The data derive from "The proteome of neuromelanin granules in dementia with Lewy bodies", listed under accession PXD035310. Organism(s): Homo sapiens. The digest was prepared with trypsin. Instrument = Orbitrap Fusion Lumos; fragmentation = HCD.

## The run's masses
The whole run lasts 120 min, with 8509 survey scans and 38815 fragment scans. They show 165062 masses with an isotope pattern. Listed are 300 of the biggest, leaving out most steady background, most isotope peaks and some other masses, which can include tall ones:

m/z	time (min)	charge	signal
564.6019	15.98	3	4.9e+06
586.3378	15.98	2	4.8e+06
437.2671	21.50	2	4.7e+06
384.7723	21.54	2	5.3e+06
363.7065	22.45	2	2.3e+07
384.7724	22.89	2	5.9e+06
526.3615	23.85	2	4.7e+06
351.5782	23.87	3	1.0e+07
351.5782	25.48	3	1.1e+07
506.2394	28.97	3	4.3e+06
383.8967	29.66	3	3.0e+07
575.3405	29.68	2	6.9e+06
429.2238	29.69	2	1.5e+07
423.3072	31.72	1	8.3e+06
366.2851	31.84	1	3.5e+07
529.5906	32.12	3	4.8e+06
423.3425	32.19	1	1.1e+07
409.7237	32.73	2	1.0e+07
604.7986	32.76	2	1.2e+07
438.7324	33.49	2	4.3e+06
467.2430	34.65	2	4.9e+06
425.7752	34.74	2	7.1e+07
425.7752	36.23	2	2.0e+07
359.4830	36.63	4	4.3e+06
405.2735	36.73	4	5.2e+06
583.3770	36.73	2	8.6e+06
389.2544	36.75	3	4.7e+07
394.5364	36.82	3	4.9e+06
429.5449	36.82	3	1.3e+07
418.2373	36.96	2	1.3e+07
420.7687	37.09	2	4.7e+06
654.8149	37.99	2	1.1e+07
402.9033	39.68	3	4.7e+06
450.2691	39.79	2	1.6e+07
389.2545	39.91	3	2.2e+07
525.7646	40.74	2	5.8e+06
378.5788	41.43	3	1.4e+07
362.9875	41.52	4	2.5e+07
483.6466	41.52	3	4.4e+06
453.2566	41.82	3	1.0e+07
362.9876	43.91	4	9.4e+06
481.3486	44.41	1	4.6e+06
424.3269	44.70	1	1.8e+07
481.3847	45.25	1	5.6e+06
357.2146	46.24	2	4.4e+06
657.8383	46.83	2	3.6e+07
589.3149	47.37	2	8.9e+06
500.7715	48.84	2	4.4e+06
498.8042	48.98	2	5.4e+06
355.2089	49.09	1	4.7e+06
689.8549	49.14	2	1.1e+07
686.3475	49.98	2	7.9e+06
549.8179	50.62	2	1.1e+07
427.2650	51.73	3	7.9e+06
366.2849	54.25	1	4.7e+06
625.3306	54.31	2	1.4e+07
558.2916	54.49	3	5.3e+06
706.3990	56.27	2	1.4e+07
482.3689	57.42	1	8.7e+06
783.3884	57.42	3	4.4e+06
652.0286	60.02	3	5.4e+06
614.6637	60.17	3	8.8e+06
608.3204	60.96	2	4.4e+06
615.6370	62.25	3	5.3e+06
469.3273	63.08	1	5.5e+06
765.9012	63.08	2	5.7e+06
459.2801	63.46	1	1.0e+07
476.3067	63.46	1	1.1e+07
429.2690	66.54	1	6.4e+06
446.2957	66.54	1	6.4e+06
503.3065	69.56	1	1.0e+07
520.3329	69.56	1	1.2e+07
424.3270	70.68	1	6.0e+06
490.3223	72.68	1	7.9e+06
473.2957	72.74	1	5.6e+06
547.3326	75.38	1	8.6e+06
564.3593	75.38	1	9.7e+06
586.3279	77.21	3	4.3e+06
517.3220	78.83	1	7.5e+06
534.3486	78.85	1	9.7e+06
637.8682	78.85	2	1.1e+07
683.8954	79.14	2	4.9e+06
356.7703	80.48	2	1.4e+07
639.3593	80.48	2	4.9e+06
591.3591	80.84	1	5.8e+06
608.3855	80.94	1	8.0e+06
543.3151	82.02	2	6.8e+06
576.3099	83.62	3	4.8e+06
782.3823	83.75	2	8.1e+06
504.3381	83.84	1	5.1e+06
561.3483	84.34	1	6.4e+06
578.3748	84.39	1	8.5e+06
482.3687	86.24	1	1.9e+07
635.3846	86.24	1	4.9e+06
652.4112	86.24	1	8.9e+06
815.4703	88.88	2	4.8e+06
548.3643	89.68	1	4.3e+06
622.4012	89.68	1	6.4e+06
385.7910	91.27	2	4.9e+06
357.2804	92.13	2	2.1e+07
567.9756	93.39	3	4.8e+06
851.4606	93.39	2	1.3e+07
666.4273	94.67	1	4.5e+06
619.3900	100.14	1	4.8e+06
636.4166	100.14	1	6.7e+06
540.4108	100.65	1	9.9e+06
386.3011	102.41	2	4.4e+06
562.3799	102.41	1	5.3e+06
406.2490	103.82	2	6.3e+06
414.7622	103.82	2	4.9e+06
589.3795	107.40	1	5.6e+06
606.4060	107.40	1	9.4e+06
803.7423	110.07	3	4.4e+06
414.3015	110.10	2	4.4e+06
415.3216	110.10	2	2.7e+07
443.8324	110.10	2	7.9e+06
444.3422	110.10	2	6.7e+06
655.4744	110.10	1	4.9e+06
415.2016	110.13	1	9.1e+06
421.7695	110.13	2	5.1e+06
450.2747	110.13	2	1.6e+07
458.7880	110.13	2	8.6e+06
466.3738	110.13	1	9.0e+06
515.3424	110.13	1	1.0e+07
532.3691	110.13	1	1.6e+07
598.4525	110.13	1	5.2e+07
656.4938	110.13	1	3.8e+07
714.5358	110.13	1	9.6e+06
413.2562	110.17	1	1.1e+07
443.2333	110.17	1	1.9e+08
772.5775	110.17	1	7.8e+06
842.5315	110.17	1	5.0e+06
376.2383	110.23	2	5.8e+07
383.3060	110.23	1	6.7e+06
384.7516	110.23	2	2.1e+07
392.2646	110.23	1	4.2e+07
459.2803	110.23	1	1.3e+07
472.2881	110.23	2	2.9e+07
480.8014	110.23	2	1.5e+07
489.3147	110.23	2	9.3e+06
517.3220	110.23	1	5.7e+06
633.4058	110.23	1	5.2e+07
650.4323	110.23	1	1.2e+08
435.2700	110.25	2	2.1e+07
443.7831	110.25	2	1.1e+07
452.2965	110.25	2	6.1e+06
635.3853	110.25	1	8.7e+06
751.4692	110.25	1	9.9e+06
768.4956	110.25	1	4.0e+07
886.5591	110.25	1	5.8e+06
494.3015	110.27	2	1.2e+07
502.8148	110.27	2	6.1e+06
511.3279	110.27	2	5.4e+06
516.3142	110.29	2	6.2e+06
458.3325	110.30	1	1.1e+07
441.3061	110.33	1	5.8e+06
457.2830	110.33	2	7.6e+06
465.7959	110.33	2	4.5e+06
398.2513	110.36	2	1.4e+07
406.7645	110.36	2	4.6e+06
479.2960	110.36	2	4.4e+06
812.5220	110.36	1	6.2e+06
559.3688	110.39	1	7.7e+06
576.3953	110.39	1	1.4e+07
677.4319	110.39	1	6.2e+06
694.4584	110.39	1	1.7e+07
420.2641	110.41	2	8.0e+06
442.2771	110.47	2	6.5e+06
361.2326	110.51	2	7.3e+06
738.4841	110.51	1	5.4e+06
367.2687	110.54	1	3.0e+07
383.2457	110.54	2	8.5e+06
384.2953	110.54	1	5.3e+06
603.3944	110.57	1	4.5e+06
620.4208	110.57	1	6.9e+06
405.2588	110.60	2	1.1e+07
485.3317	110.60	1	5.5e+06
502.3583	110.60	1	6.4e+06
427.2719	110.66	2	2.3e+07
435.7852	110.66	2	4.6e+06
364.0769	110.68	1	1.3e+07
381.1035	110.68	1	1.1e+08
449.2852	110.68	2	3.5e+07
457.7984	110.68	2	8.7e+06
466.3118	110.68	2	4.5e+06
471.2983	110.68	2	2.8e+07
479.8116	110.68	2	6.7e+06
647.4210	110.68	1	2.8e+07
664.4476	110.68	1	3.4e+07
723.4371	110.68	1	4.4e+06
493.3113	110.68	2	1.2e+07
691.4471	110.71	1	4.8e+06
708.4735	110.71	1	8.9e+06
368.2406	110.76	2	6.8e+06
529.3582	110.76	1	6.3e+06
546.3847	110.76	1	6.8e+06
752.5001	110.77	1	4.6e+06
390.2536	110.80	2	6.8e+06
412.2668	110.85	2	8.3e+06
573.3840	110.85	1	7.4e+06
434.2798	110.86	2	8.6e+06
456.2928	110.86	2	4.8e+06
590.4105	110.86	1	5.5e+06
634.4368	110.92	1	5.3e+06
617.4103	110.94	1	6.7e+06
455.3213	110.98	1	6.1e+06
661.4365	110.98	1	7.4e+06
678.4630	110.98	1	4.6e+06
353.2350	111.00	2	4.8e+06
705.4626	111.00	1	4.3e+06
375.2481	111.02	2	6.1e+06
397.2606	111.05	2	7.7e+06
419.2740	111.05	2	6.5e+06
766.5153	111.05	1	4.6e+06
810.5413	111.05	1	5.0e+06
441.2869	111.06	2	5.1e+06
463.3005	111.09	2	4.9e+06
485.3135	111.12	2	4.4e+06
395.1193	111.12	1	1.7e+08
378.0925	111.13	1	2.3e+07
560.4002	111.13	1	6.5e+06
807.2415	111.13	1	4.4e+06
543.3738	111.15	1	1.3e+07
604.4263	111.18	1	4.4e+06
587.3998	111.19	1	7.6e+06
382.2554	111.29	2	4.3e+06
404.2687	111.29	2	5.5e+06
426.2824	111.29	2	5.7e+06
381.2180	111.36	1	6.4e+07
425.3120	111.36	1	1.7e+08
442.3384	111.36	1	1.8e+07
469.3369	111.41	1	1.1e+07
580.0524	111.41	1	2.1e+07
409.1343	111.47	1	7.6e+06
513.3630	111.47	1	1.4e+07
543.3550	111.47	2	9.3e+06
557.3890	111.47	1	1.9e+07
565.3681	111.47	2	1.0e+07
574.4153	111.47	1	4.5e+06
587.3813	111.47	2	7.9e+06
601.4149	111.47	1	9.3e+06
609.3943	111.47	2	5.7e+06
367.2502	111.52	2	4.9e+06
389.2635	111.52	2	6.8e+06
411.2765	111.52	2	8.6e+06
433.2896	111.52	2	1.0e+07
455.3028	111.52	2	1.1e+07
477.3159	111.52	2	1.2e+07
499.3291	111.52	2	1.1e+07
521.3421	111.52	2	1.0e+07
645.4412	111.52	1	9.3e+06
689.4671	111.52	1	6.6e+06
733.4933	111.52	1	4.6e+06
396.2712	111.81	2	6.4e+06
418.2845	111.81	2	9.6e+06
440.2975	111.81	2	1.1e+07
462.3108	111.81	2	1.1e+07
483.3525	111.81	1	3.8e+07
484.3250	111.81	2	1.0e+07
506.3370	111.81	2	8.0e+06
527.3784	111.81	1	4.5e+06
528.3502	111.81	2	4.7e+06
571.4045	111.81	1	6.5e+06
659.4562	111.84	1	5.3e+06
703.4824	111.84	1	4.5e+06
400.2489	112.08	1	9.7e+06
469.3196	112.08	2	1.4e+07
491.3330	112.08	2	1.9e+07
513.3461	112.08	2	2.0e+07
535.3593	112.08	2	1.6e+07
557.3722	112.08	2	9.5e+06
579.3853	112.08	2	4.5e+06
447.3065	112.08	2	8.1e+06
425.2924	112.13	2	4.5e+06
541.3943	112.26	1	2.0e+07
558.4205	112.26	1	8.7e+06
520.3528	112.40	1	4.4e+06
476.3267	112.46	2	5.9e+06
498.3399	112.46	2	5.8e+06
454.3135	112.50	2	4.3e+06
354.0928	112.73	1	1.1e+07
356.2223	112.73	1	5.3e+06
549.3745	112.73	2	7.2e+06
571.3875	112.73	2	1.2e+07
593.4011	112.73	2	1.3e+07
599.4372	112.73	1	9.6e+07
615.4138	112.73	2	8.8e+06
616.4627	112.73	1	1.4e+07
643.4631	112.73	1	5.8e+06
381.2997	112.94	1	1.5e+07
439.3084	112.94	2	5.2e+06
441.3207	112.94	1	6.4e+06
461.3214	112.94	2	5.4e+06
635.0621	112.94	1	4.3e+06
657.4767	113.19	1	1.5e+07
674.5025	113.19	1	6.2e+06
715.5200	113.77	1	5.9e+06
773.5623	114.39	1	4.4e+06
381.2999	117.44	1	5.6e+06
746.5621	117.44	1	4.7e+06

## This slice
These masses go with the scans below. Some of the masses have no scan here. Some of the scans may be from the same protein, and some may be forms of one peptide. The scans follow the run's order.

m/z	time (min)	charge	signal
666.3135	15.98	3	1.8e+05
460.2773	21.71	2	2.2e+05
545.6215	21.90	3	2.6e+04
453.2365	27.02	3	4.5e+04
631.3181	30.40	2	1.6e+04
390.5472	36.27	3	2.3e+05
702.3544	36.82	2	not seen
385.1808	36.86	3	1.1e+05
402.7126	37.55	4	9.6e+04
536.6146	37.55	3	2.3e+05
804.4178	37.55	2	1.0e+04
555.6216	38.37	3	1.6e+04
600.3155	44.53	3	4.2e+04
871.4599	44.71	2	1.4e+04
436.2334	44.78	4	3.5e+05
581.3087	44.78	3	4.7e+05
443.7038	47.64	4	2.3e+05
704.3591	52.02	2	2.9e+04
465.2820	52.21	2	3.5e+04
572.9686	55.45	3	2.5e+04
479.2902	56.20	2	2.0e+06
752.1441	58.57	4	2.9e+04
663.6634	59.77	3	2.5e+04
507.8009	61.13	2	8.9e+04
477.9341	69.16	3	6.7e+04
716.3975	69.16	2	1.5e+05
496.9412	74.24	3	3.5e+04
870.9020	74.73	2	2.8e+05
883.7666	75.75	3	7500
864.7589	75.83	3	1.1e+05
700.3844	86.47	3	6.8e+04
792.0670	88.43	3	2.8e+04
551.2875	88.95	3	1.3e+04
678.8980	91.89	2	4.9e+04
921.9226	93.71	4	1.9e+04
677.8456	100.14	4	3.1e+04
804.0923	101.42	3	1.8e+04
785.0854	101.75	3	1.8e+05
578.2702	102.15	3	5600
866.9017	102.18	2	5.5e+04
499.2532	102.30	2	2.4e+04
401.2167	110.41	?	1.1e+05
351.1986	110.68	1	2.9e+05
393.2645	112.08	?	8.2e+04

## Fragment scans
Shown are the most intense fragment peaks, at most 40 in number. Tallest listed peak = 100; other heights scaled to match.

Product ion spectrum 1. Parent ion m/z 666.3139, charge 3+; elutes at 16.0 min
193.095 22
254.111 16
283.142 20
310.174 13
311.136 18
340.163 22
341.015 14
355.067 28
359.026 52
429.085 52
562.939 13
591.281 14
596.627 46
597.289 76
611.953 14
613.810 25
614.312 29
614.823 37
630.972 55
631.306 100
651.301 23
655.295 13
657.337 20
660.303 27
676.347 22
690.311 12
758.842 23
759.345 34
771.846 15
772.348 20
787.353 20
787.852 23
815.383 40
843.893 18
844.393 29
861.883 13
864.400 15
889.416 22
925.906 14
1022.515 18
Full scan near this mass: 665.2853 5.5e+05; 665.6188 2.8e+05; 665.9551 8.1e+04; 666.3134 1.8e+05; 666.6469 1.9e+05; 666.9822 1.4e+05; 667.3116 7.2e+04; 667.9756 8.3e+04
Suggested sequence: unknown

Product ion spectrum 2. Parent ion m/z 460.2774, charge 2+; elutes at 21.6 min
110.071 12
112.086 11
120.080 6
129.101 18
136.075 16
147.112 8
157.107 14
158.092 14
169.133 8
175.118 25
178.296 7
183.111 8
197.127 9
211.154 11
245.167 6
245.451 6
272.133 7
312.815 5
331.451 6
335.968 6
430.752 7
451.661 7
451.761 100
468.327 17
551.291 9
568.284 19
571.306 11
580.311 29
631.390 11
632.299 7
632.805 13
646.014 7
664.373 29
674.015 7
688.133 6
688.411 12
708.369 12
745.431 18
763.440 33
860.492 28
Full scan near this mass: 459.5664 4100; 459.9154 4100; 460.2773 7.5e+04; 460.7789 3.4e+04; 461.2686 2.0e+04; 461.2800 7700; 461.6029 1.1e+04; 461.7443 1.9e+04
Suggested sequence: RVLVYGGR 99%
Annotated peaks: imm. R-17 (112.086), imm. Y (136.075), y1-18 (157.107), y1-17 (158.092), y1 (175.118), y3-17 (272.133), prec-17^2 (451.761), b4 (468.327), y5 (551.291), b5 (631.390), y6 (664.373), b6 (688.411), b7 (745.431), y7 (763.440)

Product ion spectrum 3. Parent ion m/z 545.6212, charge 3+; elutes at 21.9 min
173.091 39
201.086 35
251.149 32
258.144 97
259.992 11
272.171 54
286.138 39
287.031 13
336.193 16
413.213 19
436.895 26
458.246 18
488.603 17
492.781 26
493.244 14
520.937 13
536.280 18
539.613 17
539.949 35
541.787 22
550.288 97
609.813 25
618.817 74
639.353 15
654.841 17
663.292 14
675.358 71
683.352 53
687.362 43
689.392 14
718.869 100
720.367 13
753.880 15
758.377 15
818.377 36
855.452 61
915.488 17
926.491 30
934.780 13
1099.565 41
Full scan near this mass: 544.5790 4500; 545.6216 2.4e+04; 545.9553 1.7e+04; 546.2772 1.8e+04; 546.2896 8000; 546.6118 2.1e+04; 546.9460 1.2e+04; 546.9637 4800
Suggested sequence: [Carbamidomethyl]-DLLHPSPEEEKRK 30%; alternatively D[Carbamidomethyl]LLHPSPEEEKRK 5%; alternatively something else 65%
Same sequence; the site is what is uncertain.
Annotated peaks, taking the likeliest candidate: int LH (251.149), a2 (258.144), b2 (286.138), y5-18^2 (336.193), y7^2 (458.246), y8-17^2 (493.244), b4 (536.280), prec-18^3 (539.613), prec-17^3 (539.949), y9^2 (550.288), y10-18^2 (609.813), y10^2 (618.817), y11^2 (675.358), y5 (689.392), b6 (720.367), y7 (915.488), y9 (1099.565)

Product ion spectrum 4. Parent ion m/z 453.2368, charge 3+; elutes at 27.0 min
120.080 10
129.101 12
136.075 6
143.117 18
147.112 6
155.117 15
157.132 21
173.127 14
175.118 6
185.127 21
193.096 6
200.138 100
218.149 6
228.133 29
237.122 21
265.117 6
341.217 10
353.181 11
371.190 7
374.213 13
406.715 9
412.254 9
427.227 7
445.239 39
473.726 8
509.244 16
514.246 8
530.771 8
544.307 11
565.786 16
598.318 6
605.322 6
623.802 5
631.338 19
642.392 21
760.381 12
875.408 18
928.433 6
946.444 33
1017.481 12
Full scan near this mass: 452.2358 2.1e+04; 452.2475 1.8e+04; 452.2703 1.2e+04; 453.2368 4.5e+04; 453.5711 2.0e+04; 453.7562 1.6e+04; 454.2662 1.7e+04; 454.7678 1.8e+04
Suggested sequence: no reliable match

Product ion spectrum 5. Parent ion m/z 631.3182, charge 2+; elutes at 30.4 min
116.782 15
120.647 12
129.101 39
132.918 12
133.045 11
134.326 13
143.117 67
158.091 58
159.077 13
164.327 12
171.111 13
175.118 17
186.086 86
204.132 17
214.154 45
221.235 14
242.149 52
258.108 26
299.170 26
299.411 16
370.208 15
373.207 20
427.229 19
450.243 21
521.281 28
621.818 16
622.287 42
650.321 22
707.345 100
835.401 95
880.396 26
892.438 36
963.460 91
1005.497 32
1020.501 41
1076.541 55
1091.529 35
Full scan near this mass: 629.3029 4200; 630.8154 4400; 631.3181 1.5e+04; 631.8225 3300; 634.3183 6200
Suggested sequence: [Carbamidomethyl]-GALQQGEAFQR 70%; alternatively something else 30%
Annotated peaks: a2 (158.091), y1 (175.118), b2 (186.086), int LQ-28 (214.154), int LQ (242.149), int GEA (258.108), b3 (299.170), int LQQ (370.208), b4 (427.229), y3 (450.243), y4 (521.281), y5 (650.321), y6 (707.345), y7 (835.401), y8 (963.460), y9 (1076.541)

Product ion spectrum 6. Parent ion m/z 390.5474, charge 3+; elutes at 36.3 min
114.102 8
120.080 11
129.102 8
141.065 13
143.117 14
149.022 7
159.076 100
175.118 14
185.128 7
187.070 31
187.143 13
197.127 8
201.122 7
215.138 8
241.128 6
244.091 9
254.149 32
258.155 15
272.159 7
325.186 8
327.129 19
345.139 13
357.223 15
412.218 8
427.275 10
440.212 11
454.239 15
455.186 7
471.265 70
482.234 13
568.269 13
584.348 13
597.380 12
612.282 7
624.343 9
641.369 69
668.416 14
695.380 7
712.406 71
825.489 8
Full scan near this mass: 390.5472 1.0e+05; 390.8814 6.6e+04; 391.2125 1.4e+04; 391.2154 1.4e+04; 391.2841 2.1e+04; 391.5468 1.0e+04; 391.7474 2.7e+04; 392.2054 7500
Suggested sequence: no peptide assigned

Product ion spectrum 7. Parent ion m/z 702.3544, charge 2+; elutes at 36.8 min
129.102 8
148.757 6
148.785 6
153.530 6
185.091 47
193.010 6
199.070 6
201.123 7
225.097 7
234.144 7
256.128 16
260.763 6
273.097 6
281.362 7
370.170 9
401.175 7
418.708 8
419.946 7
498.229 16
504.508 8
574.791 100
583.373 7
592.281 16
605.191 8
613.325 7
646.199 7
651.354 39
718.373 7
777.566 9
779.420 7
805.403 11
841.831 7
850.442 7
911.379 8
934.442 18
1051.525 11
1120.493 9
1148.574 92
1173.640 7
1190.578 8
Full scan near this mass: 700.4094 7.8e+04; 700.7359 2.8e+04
Suggested sequence: [Acetyl]-AAAPGGSAQPAGPGPR 90%
Annotated peaks: b2 (185.091), b3 (256.128), int PGGSA (370.170), int PGGSAQ (498.229), y13^2 (574.791), y7 (651.354), y8 (779.420), y9 (850.442), y12 (1051.525), y13 (1148.574)

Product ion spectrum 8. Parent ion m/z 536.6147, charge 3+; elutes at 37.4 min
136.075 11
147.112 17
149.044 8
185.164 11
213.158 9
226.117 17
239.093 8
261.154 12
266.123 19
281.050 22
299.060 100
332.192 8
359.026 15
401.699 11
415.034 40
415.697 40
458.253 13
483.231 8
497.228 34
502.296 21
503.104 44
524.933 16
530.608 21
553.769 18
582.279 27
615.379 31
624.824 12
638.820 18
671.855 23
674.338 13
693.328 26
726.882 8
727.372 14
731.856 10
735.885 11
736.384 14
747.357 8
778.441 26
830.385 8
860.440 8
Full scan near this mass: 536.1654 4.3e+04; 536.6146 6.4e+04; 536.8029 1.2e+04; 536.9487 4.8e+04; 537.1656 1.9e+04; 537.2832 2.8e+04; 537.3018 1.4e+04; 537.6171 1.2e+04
Suggested sequence: HQAQIDHYLGLANK 99%
Annotated peaks: imm. Y (136.075), y1 (147.112), y2 (261.154), b2 (266.123), y3 (332.192), b7^2 (415.697), y8^2 (458.253), b8^2 (497.228), y5 (502.296), prec-18^3 (530.608), b9^2 (553.769), b10^2 (582.279), y6 (615.379), b11^2 (638.820), y12^2 (671.855), b12^2 (674.338), b6 (693.328), y13-18^2 (726.882), y13-17^2 (727.372), y13^2 (735.885), y13^2 isotope (736.384), y7 (778.441), b7 (830.385)

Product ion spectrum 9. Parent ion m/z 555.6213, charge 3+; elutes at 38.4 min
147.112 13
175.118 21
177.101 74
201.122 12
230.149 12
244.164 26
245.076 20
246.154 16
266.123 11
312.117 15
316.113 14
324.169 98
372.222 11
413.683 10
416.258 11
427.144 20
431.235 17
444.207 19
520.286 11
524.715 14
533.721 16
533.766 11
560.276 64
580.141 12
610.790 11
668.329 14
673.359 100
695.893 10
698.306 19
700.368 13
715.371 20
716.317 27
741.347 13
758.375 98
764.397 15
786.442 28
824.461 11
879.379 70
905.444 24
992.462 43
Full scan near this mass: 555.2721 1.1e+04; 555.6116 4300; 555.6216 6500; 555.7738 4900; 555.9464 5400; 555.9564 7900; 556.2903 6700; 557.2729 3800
Suggested sequence: HQAQIDH[Carbamidomethyl]YLGLANK 30%; alternatively HQAQID[Carbamidomethyl]HYLGLANK 10%; alternatively something else 60%
Same sequence; the site is what is uncertain.
Annotated peaks, taking the likeliest candidate: y1 (147.112), b2 (266.123), b7^2 (444.207), b10^2 (610.790), y12^2 (700.368), y13^2 (764.397)

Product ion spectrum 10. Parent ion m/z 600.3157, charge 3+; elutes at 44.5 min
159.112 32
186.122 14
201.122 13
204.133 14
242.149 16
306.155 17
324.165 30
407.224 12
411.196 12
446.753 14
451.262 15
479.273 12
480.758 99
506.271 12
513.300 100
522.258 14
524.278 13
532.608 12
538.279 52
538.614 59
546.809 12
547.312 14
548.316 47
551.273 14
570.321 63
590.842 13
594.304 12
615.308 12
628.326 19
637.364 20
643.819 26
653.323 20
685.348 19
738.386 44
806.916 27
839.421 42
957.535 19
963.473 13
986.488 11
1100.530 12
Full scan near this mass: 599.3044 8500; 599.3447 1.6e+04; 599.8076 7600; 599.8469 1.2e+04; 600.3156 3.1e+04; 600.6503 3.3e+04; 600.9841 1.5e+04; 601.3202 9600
Suggested sequence: SVHSLISDFKDPPTAK[Carbamidomethyl] 70%; alternatively something else 30%
Annotated peaks: a2 (159.112), y1-18 (186.122), int SL (201.122), y1 (204.133), b3-18 (306.155), b3 (324.165), y7^2 (407.224), b4 (411.196), int HSLI (451.262), y8^2 (480.758), b5-18 (506.271), b5 (524.278), y14^3 (538.279), y14^3 isotope (538.614), y5 (570.321), prec-18^3 (594.304), b11^2 (615.308), b6 (637.364), y6 (685.348), y13^2 (738.386), y14^2 (806.916), b8 (839.421), b9 (986.488)

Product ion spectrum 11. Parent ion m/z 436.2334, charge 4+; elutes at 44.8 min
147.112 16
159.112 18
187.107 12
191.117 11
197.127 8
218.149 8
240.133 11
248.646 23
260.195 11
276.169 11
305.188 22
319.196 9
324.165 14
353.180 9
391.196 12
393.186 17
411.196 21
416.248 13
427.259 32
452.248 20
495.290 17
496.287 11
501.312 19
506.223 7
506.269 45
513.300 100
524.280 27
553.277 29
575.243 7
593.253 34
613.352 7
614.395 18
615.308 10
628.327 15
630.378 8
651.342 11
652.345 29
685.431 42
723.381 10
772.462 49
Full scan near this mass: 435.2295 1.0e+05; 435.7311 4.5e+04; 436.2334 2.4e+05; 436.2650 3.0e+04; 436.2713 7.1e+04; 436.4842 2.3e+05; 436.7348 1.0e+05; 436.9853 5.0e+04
Suggested sequence: SVHSLISDFKDPPTAK 99%
Annotated peaks: y1 (147.112), a2 (159.112), b2 (187.107), y2 (218.149), int FK (276.169), y3 (319.196), b3 (324.165), int DFK (391.196), b4-18 (393.186), b4 (411.196), y4 (416.248), y8^2 (452.248), y5-18 (495.290), a5 (496.287), int DFKD (506.223), b5-18 (506.269), y5 (513.300), b5 (524.280), y10^2 (553.277), b11^2 (615.308), y6 (628.327)

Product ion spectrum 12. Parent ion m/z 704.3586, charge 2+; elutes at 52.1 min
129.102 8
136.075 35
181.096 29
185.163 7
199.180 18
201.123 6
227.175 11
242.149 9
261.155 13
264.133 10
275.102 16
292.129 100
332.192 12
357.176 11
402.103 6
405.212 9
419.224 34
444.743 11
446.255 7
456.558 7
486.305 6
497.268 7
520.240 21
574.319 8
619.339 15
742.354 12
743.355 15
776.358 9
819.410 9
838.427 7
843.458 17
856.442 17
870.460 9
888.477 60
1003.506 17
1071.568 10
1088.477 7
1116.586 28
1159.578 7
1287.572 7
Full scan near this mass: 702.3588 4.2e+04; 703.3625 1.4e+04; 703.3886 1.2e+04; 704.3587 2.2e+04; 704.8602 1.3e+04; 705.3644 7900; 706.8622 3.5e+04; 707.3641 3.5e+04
Suggested sequence: no peptide assigned

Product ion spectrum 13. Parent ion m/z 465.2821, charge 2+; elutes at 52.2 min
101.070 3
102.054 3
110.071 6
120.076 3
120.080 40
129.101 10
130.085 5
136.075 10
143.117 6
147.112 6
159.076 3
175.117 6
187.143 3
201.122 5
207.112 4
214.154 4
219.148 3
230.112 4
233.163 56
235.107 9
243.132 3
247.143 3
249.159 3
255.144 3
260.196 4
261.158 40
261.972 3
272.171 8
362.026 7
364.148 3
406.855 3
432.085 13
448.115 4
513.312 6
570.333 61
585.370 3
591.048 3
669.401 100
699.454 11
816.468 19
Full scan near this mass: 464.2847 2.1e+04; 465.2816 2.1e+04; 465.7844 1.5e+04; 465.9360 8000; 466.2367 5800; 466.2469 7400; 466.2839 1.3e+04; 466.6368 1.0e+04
Suggested sequence: LFVGQIPR 99%
Annotated peaks: imm. Q (101.070), imm. F (120.080), y1 (175.117), int FV-28 (219.148), a2 (233.163), int FV (247.143), y2-17 (255.144), b2 (261.158), y2 (272.171), y4 (513.312), y5 (570.333), y6 (669.401), y7 (816.468)

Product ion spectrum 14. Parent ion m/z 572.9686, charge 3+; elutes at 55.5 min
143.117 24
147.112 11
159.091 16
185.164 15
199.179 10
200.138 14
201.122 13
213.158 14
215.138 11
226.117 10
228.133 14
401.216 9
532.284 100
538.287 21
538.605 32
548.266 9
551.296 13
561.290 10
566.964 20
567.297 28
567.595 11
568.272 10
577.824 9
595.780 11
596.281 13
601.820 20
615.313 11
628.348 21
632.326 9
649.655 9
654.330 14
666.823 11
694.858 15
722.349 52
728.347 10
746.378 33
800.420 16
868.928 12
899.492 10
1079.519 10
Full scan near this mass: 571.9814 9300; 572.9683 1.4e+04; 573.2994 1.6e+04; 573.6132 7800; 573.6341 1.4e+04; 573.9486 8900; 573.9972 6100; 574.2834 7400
Suggested sequence: QSIWTSTISSH[Carbamidomethyl]LATK 35%; alternatively something else 65%
Annotated peaks: y1 (147.112), imm. W (159.091), y10^2 (551.296), prec-18^3 (566.964), prec-18^3 isotope (567.297), y11^2 (601.820), y12^2 (694.858), y7 (800.420)

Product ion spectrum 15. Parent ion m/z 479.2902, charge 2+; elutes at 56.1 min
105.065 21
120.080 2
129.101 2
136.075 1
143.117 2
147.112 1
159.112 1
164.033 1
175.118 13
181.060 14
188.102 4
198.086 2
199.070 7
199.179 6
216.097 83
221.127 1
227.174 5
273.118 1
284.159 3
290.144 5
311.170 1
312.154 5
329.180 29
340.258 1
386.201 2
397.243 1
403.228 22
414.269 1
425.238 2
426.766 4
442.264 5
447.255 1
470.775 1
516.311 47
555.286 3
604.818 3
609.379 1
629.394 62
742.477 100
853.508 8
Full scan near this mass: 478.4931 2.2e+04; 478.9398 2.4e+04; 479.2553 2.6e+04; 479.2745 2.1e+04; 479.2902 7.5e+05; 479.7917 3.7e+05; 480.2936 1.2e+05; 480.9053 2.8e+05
Suggested sequence: SQLLILDR 98%
Annotated peaks: y1 (175.118), a2 (188.102), b2-18 (198.086), b2-17 (199.070), int LL-28 (199.179), b2 (216.097), int LL (227.174), y2-17 (273.118), y2 (290.144), b3-18 (311.170), b3-17 (312.154), b3 (329.180), int LLI (340.258), y3-17 (386.201), y3 (403.228), a4 (414.269), b4-17 (425.238), y7-18^2 (426.766), b4 (442.264), prec-17^2 (470.775), y4 (516.311), y5 (629.394), y6 (742.477), y7-17 (853.508)

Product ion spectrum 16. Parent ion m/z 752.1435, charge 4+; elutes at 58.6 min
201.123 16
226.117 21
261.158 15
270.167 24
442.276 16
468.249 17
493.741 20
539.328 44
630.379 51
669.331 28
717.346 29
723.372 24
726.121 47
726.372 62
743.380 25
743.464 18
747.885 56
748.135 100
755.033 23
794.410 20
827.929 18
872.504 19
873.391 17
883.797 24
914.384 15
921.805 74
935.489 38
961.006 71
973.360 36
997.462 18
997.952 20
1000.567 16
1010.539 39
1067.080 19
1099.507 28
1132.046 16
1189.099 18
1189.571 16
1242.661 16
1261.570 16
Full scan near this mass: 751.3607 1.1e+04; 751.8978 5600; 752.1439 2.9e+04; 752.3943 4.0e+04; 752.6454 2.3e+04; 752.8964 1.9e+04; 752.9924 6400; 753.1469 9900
Suggested sequence: NKDEEEKLVSNNILHNQQELPTALTK 90%
Annotated peaks: b2-17 (226.117), b8^2 (493.741), y6 (630.379), b17^3 (669.331), y7 (743.464), prec-17^4 (747.885), prec-17^4 isotope (748.135), b19^3 (755.033), y8 (872.504), b7 (873.391), y24^3 (921.805), y17^2 (961.006), y9 (1000.567), y18^2 (1010.539), y19^2 (1067.080), b19^2 (1132.046), y11 (1242.661)

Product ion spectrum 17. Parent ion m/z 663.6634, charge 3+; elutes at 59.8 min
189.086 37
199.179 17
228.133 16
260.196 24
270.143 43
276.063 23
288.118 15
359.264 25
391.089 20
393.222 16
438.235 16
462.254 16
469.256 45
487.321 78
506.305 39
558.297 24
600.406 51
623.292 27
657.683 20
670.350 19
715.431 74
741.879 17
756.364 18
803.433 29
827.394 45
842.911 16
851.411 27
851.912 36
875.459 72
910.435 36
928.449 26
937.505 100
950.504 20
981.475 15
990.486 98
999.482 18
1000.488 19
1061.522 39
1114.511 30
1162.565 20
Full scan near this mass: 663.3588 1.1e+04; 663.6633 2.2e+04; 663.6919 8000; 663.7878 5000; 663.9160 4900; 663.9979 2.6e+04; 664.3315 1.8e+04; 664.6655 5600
Suggested sequence: STVPHAYATADC[Carbamidomethyl]DLGAVLK 99%
Annotated peaks: b2 (189.086), int GAV (228.133), y2 (260.196), b3-18 (270.143), int DC[Carbamidomethyl] (276.063), int TAD (288.118), y3 (359.264), int DC[Carbamidomethyl]D (391.089), y8^2 (438.235), y5 (487.321), y6 (600.406), y7 (715.431), b7 (756.364), b8 (827.394), y16^2 (851.411), y16^2 isotope (851.912), y8 (875.459), b9-18 (910.435), b9 (928.449), b10-18 (981.475), y9 (990.486), b10 (999.482), b10 isotope (1000.488), y10 (1061.522), b11 (1114.511), y11 (1162.565)

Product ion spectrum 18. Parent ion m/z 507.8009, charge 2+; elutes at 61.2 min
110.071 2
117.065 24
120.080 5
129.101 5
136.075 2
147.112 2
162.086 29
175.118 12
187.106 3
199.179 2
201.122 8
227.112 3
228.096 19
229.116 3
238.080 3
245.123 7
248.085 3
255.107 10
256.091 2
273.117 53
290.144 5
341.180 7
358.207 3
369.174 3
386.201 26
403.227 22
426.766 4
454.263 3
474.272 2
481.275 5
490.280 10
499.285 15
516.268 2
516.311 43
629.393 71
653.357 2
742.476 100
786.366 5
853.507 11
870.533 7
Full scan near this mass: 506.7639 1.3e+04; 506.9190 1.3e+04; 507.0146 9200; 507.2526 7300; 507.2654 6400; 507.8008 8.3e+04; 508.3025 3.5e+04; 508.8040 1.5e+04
Relative to scan 15, this peptide measures about 57.02 Da heavier. The peaks in common include scan 15's y1, y2, y3, y4, y5 and y6. Moved by the same mass: scan 15's b2 to 273.117, b3 to 386.201, b4 to 499.285.
Suggested sequence: [Carbamidomethyl]-SQLLILDR 80%; alternatively something else 20%
Annotated peaks: a1 (117.065), y1 (175.118), int LD-28 (201.122), int LD (229.116), a2 (245.123), b2-18 (255.107), b2-17 (256.091), b2 (273.117), y2 (290.144), a3 (358.207), b3-17 (369.174), b3 (386.201), y3 (403.227), y7-18^2 (426.766), b4-18 (481.275), b4 (499.285), y4 (516.311), y5 (629.393), y6 (742.476), y7-17 (853.507), y7 (870.533)

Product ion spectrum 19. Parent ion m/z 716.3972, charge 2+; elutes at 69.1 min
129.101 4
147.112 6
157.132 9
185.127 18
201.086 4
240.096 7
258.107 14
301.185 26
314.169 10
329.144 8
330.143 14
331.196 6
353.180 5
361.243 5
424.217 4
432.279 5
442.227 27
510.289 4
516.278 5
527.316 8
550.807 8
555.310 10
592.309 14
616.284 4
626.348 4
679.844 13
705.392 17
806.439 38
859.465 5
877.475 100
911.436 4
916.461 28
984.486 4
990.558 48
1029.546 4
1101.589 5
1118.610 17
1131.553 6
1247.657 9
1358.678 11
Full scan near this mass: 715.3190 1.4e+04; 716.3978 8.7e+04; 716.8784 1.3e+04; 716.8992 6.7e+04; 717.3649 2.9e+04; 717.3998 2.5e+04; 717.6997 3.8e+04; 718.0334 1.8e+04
Suggested sequence: LAEQIATLC[Carbamidomethyl]ATLK 99%
Annotated peaks: y1-18 (129.101), y1 (147.112), a2 (157.132), b2 (185.127), int AE (201.086), int EQ-18 (240.096), int EQ (258.107), b3 (314.169), int AEQ (329.144), y3 (361.243), b4-18 (424.217), y4 (432.279), b4 (442.227), a5 (527.316), y10-18^2 (550.807), b5 (555.310), y5 (592.309), b6 (626.348), y6 (705.392), y7 (806.439), y8-18 (859.465), y8 (877.475), y9 (990.558), y10-17 (1101.589), y10 (1118.610), y11 (1247.657)

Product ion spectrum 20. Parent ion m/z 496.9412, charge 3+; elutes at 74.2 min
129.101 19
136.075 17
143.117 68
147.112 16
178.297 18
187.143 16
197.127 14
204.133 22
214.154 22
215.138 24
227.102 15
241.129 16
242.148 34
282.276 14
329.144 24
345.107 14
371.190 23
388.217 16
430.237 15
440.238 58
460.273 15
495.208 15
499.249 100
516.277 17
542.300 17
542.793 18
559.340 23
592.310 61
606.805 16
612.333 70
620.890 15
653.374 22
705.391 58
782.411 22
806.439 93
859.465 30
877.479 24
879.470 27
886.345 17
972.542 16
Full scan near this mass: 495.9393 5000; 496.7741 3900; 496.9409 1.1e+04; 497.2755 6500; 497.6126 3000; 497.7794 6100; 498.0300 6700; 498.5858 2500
Compared with scan 19, the neutral mass is about 57.02 Da heavier. Shared peaks include scan 19's y1, y5, y6, y7 and y8. Shifted by that mass: that scan's b2 to 242.148, b3 to 371.190, b4 to 499.249, b5 to 612.333.
Suggested sequence: [Carbamidomethyl]-LAEQIATLC[Carbamidomethyl]ATLK 75%; alternatively something else 25%
Annotated peaks: y1-18 (129.101), a1 (143.117), y1 (147.112), int TL-28 (187.143), int TL-18 (197.127), a2 (214.154), int TL (215.138), b2 (242.148), int AEQ (329.144), b3 (371.190), y8-18^2 (430.237), y12^3 (440.238), b4 (499.249), y5 (592.310), b5 (612.333), y6 (705.391), y7 (806.439), y8-18 (859.465), y8 (877.479), y9-18 (972.542)

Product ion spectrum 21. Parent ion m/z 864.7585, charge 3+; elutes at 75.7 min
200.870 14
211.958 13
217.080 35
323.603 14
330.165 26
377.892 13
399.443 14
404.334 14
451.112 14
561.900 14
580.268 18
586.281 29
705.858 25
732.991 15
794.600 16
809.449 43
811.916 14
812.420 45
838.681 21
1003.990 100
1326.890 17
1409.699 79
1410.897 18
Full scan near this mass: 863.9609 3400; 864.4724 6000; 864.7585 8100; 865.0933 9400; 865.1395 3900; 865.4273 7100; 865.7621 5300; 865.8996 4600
Suggested sequence: SEIANAPDGAGSLPC[Carbamidomethyl]TELPHDLSLK 60%; alternatively something else 40%
Annotated peaks: b2 (217.080), b3 (330.165), b6 (586.281), y7 (809.449), y19^2 (1003.990), y12 (1409.699)

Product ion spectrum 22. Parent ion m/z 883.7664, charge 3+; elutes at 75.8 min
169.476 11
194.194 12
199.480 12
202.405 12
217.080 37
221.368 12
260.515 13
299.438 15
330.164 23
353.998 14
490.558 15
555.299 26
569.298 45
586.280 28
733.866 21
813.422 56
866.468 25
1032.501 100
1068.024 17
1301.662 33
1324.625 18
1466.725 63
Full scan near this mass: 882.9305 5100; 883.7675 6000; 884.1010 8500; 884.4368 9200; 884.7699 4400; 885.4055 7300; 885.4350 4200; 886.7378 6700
Suggested sequence: SEIANAPDGAGSLPC[Carbamidomethyl]TELPH[Carbamidomethyl]DLSLK 25%; alternatively SEIANAPDGAGSLPC[Carbamidomethyl]TELPHD[Carbamidomethyl]LSLK 10%; alternatively something else 65%
Same sequence; the site is what is uncertain.
Annotated peaks, taking the likeliest candidate: b2 (217.080), b3 (330.164), b6 (586.280), y12^2 (733.866), y7 (866.468), y19^2 (1032.501), y20^2 (1068.024), y12 (1466.725)

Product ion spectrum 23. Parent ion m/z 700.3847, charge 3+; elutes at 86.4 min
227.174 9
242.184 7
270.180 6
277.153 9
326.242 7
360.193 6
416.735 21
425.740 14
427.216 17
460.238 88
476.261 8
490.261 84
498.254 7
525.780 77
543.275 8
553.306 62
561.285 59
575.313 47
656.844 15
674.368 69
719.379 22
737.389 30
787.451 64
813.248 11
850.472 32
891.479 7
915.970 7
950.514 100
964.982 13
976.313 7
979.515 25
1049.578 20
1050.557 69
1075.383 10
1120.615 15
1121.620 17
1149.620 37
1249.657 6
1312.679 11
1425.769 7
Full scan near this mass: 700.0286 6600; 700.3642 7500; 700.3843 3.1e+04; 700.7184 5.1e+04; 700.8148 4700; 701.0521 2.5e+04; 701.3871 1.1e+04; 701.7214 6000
Suggested sequence: [Carbamidomethyl]-REPLPSLEAVYLITPSEK 45%; alternatively RE[Carbamidomethyl]PLPSLEAVYLITPSEK 15%; alternatively something else 40%
Same sequence; the site is what is uncertain.
Annotated peaks, taking the likeliest candidate: int LI (227.174), b4^2 (277.153), b6-18^2 (360.193), b7-18^2 (416.735), b7^2 (425.740), int PSLE (427.216), y4 (460.238), b8^2 (490.261), int PSLEA (498.254), b9^2 (525.780), y5-18 (543.275), b4 (553.306), y5 (561.285), b10^2 (575.313), b11^2 (656.844), y6 (674.368), b6-18 (719.379), b6 (737.389), y7 (787.451), b7 (850.472), y8 (950.514), b8 (979.515), y9 (1049.578), b9 (1050.557), y10 (1120.615), a10 (1121.620), b10 (1149.620), y11 (1249.657), b11 (1312.679), b12 (1425.769)

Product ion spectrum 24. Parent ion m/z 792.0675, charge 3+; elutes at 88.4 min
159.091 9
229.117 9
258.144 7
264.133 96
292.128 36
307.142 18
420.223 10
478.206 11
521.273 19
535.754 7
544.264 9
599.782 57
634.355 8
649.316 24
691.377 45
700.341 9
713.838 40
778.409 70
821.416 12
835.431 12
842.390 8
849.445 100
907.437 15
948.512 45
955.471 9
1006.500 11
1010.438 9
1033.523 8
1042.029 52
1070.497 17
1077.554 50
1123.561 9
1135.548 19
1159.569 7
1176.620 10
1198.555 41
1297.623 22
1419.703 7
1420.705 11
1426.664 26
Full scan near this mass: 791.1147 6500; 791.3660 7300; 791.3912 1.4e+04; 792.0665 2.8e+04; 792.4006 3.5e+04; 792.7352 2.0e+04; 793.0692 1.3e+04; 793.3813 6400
Suggested sequence: [Acetyl]-EVEEIYKHQVEKMQAPAFR 45%; alternatively [Acetyl]-EVEEIYKHQEVKMQAPAFR 20%; alternatively something else 35%
The order of two neighbouring residues is in doubt.
Annotated peaks, taking the likeliest candidate: b8^2 (535.754), b9^2 (599.782), b10^2 (649.316), b11^2 (713.838), b14^2 (907.437), b8 (1070.497), y10-17 (1159.569), b9 (1198.555), b10 (1297.623), b11 (1426.664)

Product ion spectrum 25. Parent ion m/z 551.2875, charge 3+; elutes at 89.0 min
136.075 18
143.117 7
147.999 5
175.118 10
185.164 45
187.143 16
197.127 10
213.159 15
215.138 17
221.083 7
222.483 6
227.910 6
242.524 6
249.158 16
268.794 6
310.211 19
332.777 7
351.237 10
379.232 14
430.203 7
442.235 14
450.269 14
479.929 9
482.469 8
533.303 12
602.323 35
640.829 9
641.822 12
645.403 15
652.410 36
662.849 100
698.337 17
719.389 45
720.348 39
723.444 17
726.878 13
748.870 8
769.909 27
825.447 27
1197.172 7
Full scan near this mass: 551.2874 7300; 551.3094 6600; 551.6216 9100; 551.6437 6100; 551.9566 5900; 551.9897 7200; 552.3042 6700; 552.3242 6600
Suggested sequence: no reliable match

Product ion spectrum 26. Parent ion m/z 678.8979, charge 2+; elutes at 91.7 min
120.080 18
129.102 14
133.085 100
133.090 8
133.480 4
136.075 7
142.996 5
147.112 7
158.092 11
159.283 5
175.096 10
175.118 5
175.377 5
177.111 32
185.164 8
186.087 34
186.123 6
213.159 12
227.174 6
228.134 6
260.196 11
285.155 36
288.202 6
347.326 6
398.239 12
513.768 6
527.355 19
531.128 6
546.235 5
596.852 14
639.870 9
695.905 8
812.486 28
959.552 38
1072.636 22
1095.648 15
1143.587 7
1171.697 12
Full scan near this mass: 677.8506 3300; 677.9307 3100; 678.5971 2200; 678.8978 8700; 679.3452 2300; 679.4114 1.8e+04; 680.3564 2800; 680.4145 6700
Suggested sequence: [Carbamidomethyl]-GAVLFGLDPAVIK 70%; alternatively something else 30%
Annotated peaks: imm. F (120.080), y1-18 (129.102), y1 (147.112), a2 (158.092), int VL-28 (185.164), b2 (186.087), int VL (213.159), y2 (260.196), b3 (285.155), b4 (398.239), y5 (527.355), y8 (812.486), y9 (959.552), y10 (1072.636), y11 (1171.697)

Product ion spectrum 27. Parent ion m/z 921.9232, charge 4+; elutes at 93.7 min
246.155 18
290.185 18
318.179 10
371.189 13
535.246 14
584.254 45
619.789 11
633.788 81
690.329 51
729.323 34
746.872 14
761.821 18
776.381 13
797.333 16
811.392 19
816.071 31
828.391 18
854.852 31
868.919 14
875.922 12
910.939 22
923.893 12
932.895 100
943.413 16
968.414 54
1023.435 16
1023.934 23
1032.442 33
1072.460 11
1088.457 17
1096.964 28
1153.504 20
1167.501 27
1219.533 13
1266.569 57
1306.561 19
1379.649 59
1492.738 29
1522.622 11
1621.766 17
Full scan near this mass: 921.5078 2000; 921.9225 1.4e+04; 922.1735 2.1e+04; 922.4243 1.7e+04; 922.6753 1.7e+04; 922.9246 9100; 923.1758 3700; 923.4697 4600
Suggested sequence: no reliable match

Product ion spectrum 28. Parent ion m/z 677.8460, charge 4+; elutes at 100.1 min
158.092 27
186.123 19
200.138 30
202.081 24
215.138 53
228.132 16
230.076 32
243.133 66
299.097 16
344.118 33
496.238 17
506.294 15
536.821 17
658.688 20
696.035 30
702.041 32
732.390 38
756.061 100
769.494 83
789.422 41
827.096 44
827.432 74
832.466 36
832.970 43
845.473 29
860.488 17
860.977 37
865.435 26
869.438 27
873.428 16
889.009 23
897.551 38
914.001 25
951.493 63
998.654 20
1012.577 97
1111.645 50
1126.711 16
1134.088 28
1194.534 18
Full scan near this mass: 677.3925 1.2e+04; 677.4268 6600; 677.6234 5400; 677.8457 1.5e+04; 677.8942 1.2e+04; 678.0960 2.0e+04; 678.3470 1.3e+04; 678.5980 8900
Suggested sequence: [Carbamidomethyl]-GDNVYEFHLEFLDLVKPEPVYK 45%; alternatively GD[Carbamidomethyl]NVYEFHLEFLDLVKPEPVYK 35%; alternatively something else 20%
Same sequence; the site is what is uncertain.
Annotated peaks, taking the likeliest candidate: a2 (202.081), b2 (230.076), b3 (344.118), y4 (506.294), y9^2 (536.821), y16^3 (658.688), y6 (732.390), y18^3 (756.061), y20^3 (827.096), y20^3 isotope (827.432), y14^2 (845.473), y7 (860.488), y21^3 (865.435), y15^2 (914.001)

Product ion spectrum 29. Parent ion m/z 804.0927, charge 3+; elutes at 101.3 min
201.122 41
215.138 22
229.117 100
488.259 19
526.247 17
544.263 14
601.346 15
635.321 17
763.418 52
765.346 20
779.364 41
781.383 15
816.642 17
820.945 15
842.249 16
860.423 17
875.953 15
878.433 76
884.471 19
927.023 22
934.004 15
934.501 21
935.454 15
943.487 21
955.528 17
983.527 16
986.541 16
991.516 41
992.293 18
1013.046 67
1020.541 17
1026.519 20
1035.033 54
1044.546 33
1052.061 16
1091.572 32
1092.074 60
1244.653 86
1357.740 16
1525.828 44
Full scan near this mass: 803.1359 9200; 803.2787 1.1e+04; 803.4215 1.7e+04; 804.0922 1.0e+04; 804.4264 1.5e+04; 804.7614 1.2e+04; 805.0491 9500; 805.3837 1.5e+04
Suggested sequence: VELSDVQNPAISITENVLH[Carbamidomethyl]FK 70%; alternatively something else 30%
Annotated peaks: a2 (201.122), int IT (215.138), b2 (229.117), y3 (488.259), b5-18 (526.247), b5 (544.263), y4 (601.346), y13^2 (763.418), y15-17^2 (875.953), y15^2 (884.471), y16^2 (934.004), y16^2 isotope (934.501), y7 (943.487), y17^2 (991.516), y8-18 (1026.519), y18^2 (1035.033), y8 (1044.546), y19^2 (1091.572), y19^2 isotope (1092.074), y10 (1244.653), y11 (1357.740), y13 (1525.828)

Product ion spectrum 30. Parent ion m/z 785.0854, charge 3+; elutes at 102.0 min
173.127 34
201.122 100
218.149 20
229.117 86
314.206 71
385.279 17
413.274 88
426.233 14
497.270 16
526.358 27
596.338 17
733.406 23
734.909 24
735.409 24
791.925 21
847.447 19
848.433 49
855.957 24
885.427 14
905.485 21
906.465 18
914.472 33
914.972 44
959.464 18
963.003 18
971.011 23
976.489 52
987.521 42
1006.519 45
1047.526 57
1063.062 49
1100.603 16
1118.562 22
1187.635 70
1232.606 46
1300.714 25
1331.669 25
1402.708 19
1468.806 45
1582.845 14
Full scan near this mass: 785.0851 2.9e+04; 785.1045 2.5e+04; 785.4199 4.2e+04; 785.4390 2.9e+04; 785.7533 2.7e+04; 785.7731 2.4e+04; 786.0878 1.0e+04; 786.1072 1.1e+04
Suggested sequence: VELSDVQNPAISITENVLHFK 99%
Annotated peaks: a2 (201.122), b2 (229.117), a3 (314.206), y13^2 (734.909), y13^2 isotope (735.409), y14^2 (791.925), y15-17^2 (847.447), y15^2 (855.957), b8 (885.427), y16^2 (905.485), y17^2 (963.003), y8 (987.521), y18^2 (1006.519), y19^2 (1063.062), y9 (1100.603), y10 (1187.635), y11 (1300.714), y13 (1468.806), y14 (1582.845)
Likely co-fragmented peptide: SLLVIPNTLAVNAAQDSTDLVAK [z=3] - y2 (218.149), b4 (413.274), b5 (526.358), y7 (733.406), y8 (848.433), y9 (976.489), y10 (1047.526), y11 (1118.562), y12 (1232.606), y13 (1331.669), y14 (1402.708)

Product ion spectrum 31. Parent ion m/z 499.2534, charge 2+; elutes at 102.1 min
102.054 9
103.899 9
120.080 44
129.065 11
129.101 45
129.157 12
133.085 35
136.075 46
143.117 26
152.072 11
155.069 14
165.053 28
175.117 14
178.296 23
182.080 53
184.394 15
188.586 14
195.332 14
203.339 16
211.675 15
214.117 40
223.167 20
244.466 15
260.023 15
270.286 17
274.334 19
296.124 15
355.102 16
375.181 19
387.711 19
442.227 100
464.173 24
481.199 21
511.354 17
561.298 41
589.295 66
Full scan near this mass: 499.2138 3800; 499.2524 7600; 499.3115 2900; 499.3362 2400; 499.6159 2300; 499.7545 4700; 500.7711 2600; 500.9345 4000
Suggested sequence: [Carbamidomethyl]-VGIDFLNY 75%; alternatively something else 25%
Annotated peaks: imm. F (120.080), a1 (129.101), imm. Y (136.075), y1 (182.080), b2 (214.117), y2 (296.124), b4 (442.227), a5 (561.298), b5 (589.295)

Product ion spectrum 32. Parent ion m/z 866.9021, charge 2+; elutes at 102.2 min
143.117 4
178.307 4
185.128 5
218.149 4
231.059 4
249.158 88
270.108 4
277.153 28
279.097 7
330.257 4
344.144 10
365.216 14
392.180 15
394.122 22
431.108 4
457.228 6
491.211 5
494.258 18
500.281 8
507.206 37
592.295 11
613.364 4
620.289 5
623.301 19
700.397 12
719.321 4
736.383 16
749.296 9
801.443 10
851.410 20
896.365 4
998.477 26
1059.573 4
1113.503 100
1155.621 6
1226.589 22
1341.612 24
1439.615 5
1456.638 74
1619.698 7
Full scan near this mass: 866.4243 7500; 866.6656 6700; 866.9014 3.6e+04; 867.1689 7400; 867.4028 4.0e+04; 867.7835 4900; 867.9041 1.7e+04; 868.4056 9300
Suggested sequence: LYDDIDFDIEEFAK 99%
Annotated peaks: y2 (218.149), int DD (231.059), a2 (249.158), b2 (277.153), int YD (279.097), int DDI (344.144), y3 (365.216), b3 (392.180), int YDD (394.122), int DIDF (491.211), y4 (494.258), b4 (507.206), a5 (592.295), b5 (620.289), y5 (623.301), y6 (736.383), y7 (851.410), y8 (998.477), y9 (1113.503), y10 (1226.589), y11 (1341.612), y12-17 (1439.615), y12 (1456.638), y13 (1619.698)

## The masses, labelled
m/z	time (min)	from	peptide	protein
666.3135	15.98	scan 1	not assigned	-
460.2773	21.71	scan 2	RVLVYGGR	QDPR
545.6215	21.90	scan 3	[Carbamidomethyl]-DLLHPSPEEEKRK (only a guess)	RPS27, if the peptide is right
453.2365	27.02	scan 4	not assigned	-
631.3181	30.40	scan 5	[Carbamidomethyl]-GALQQGEAFQR (uncertain)	PBXIP1, if the peptide is right
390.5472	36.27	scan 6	not assigned	-
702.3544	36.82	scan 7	[Acetyl]-AAAPGGSAQPAGPGPR	CELF6
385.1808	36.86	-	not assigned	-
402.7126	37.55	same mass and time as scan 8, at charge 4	HQAQIDHYLGLANK	RTN4
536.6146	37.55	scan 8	HQAQIDHYLGLANK	RTN4
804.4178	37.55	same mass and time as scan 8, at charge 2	HQAQIDHYLGLANK	RTN4
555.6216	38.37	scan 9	HQAQIDH[Carbamidomethyl]YLGLANK (only a guess)	RTN4, if the peptide is right
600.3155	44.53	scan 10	SVHSLISDFKDPPTAK[Carbamidomethyl] (uncertain)	STXBP1, if the peptide is right
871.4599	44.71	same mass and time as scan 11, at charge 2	SVHSLISDFKDPPTAK	STXBP1
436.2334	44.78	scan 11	SVHSLISDFKDPPTAK	STXBP1
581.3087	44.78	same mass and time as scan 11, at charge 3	SVHSLISDFKDPPTAK	STXBP1
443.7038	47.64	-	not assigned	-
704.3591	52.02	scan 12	not assigned	-
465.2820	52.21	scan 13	LFVGQIPR	CELF6 (or a close relative)
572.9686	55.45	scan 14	QSIWTSTISSH[Carbamidomethyl]LATK (only a guess)	QDPR, if the peptide is right
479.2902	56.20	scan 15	SQLLILDR	STXBP1 (or a close relative)
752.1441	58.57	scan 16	NKDEEEKLVSNNILHNQQELPTALTK	RTN4
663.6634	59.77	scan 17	STVPHAYATADC[Carbamidomethyl]DLGAVLK	PDHX
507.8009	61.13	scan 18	[Carbamidomethyl]-SQLLILDR (uncertain)	STXBP1 (or a close relative), if the peptide is right
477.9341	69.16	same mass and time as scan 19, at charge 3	LAEQIATLC[Carbamidomethyl]ATLK	STXBP1
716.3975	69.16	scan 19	LAEQIATLC[Carbamidomethyl]ATLK	STXBP1
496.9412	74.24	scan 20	[Carbamidomethyl]-LAEQIATLC[Carbamidomethyl]ATLK (uncertain)	STXBP1, if the peptide is right
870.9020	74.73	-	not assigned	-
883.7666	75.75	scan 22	SEIANAPDGAGSLPC[Carbamidomethyl]TELPH[Carbamidomethyl]DLSLK (only a guess)	RTN4, if the peptide is right
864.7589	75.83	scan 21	SEIANAPDGAGSLPC[Carbamidomethyl]TELPHDLSLK (uncertain)	RTN4, if the peptide is right
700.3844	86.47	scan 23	[Carbamidomethyl]-REPLPSLEAVYLITPSEK (only a guess)	STXBP1, if the peptide is right
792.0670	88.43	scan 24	[Acetyl]-EVEEIYKHQVEKMQAPAFR (only a guess)	-
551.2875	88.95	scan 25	not assigned	-
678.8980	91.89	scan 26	[Carbamidomethyl]-GAVLFGLDPAVIK (uncertain)	HSPA12A, if the peptide is right
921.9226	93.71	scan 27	not assigned	-
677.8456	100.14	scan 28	[Carbamidomethyl]-GDNVYEFHLEFLDLVKPEPVYK (only a guess)	HACD3, if the peptide is right
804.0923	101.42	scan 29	VELSDVQNPAISITENVLH[Carbamidomethyl]FK (uncertain)	HACD3, if the peptide is right
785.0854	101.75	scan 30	VELSDVQNPAISITENVLHFK	HACD3
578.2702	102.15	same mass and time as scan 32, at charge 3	LYDDIDFDIEEFAK	CNDP2
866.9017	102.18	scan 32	LYDDIDFDIEEFAK	CNDP2
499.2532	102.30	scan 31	[Carbamidomethyl]-VGIDFLNY (uncertain)	HSPA12A, if the peptide is right
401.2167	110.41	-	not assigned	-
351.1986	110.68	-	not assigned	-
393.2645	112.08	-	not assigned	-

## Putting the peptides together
- Scans 7 and 13: 2 peptides of CUGBP Elav-like family member 6 (CELF6, Q96J87). These scans cover residues 2-17 and 48-55 of its 481 residues. 1 of the peptides could also come from a close relative.
- Scans 8 and 16: 2 peptides of Reticulon-4 (RTN4, Q9NQC3). These scans cover residues 327-352 and 1158-1171 of its 1192 residues. Scans 9, 21 and 22 may belong here too.
- Scans 11, 15 and 19: 3 peptides of Syntaxin-binding protein 1 (STXBP1, P61764). These scans cover residues 83-98, 172-184 and 228-235 of its 594 residues. 1 of the peptides could also come from a close relative. Scans 10, 18, 20 and 23 may belong here too.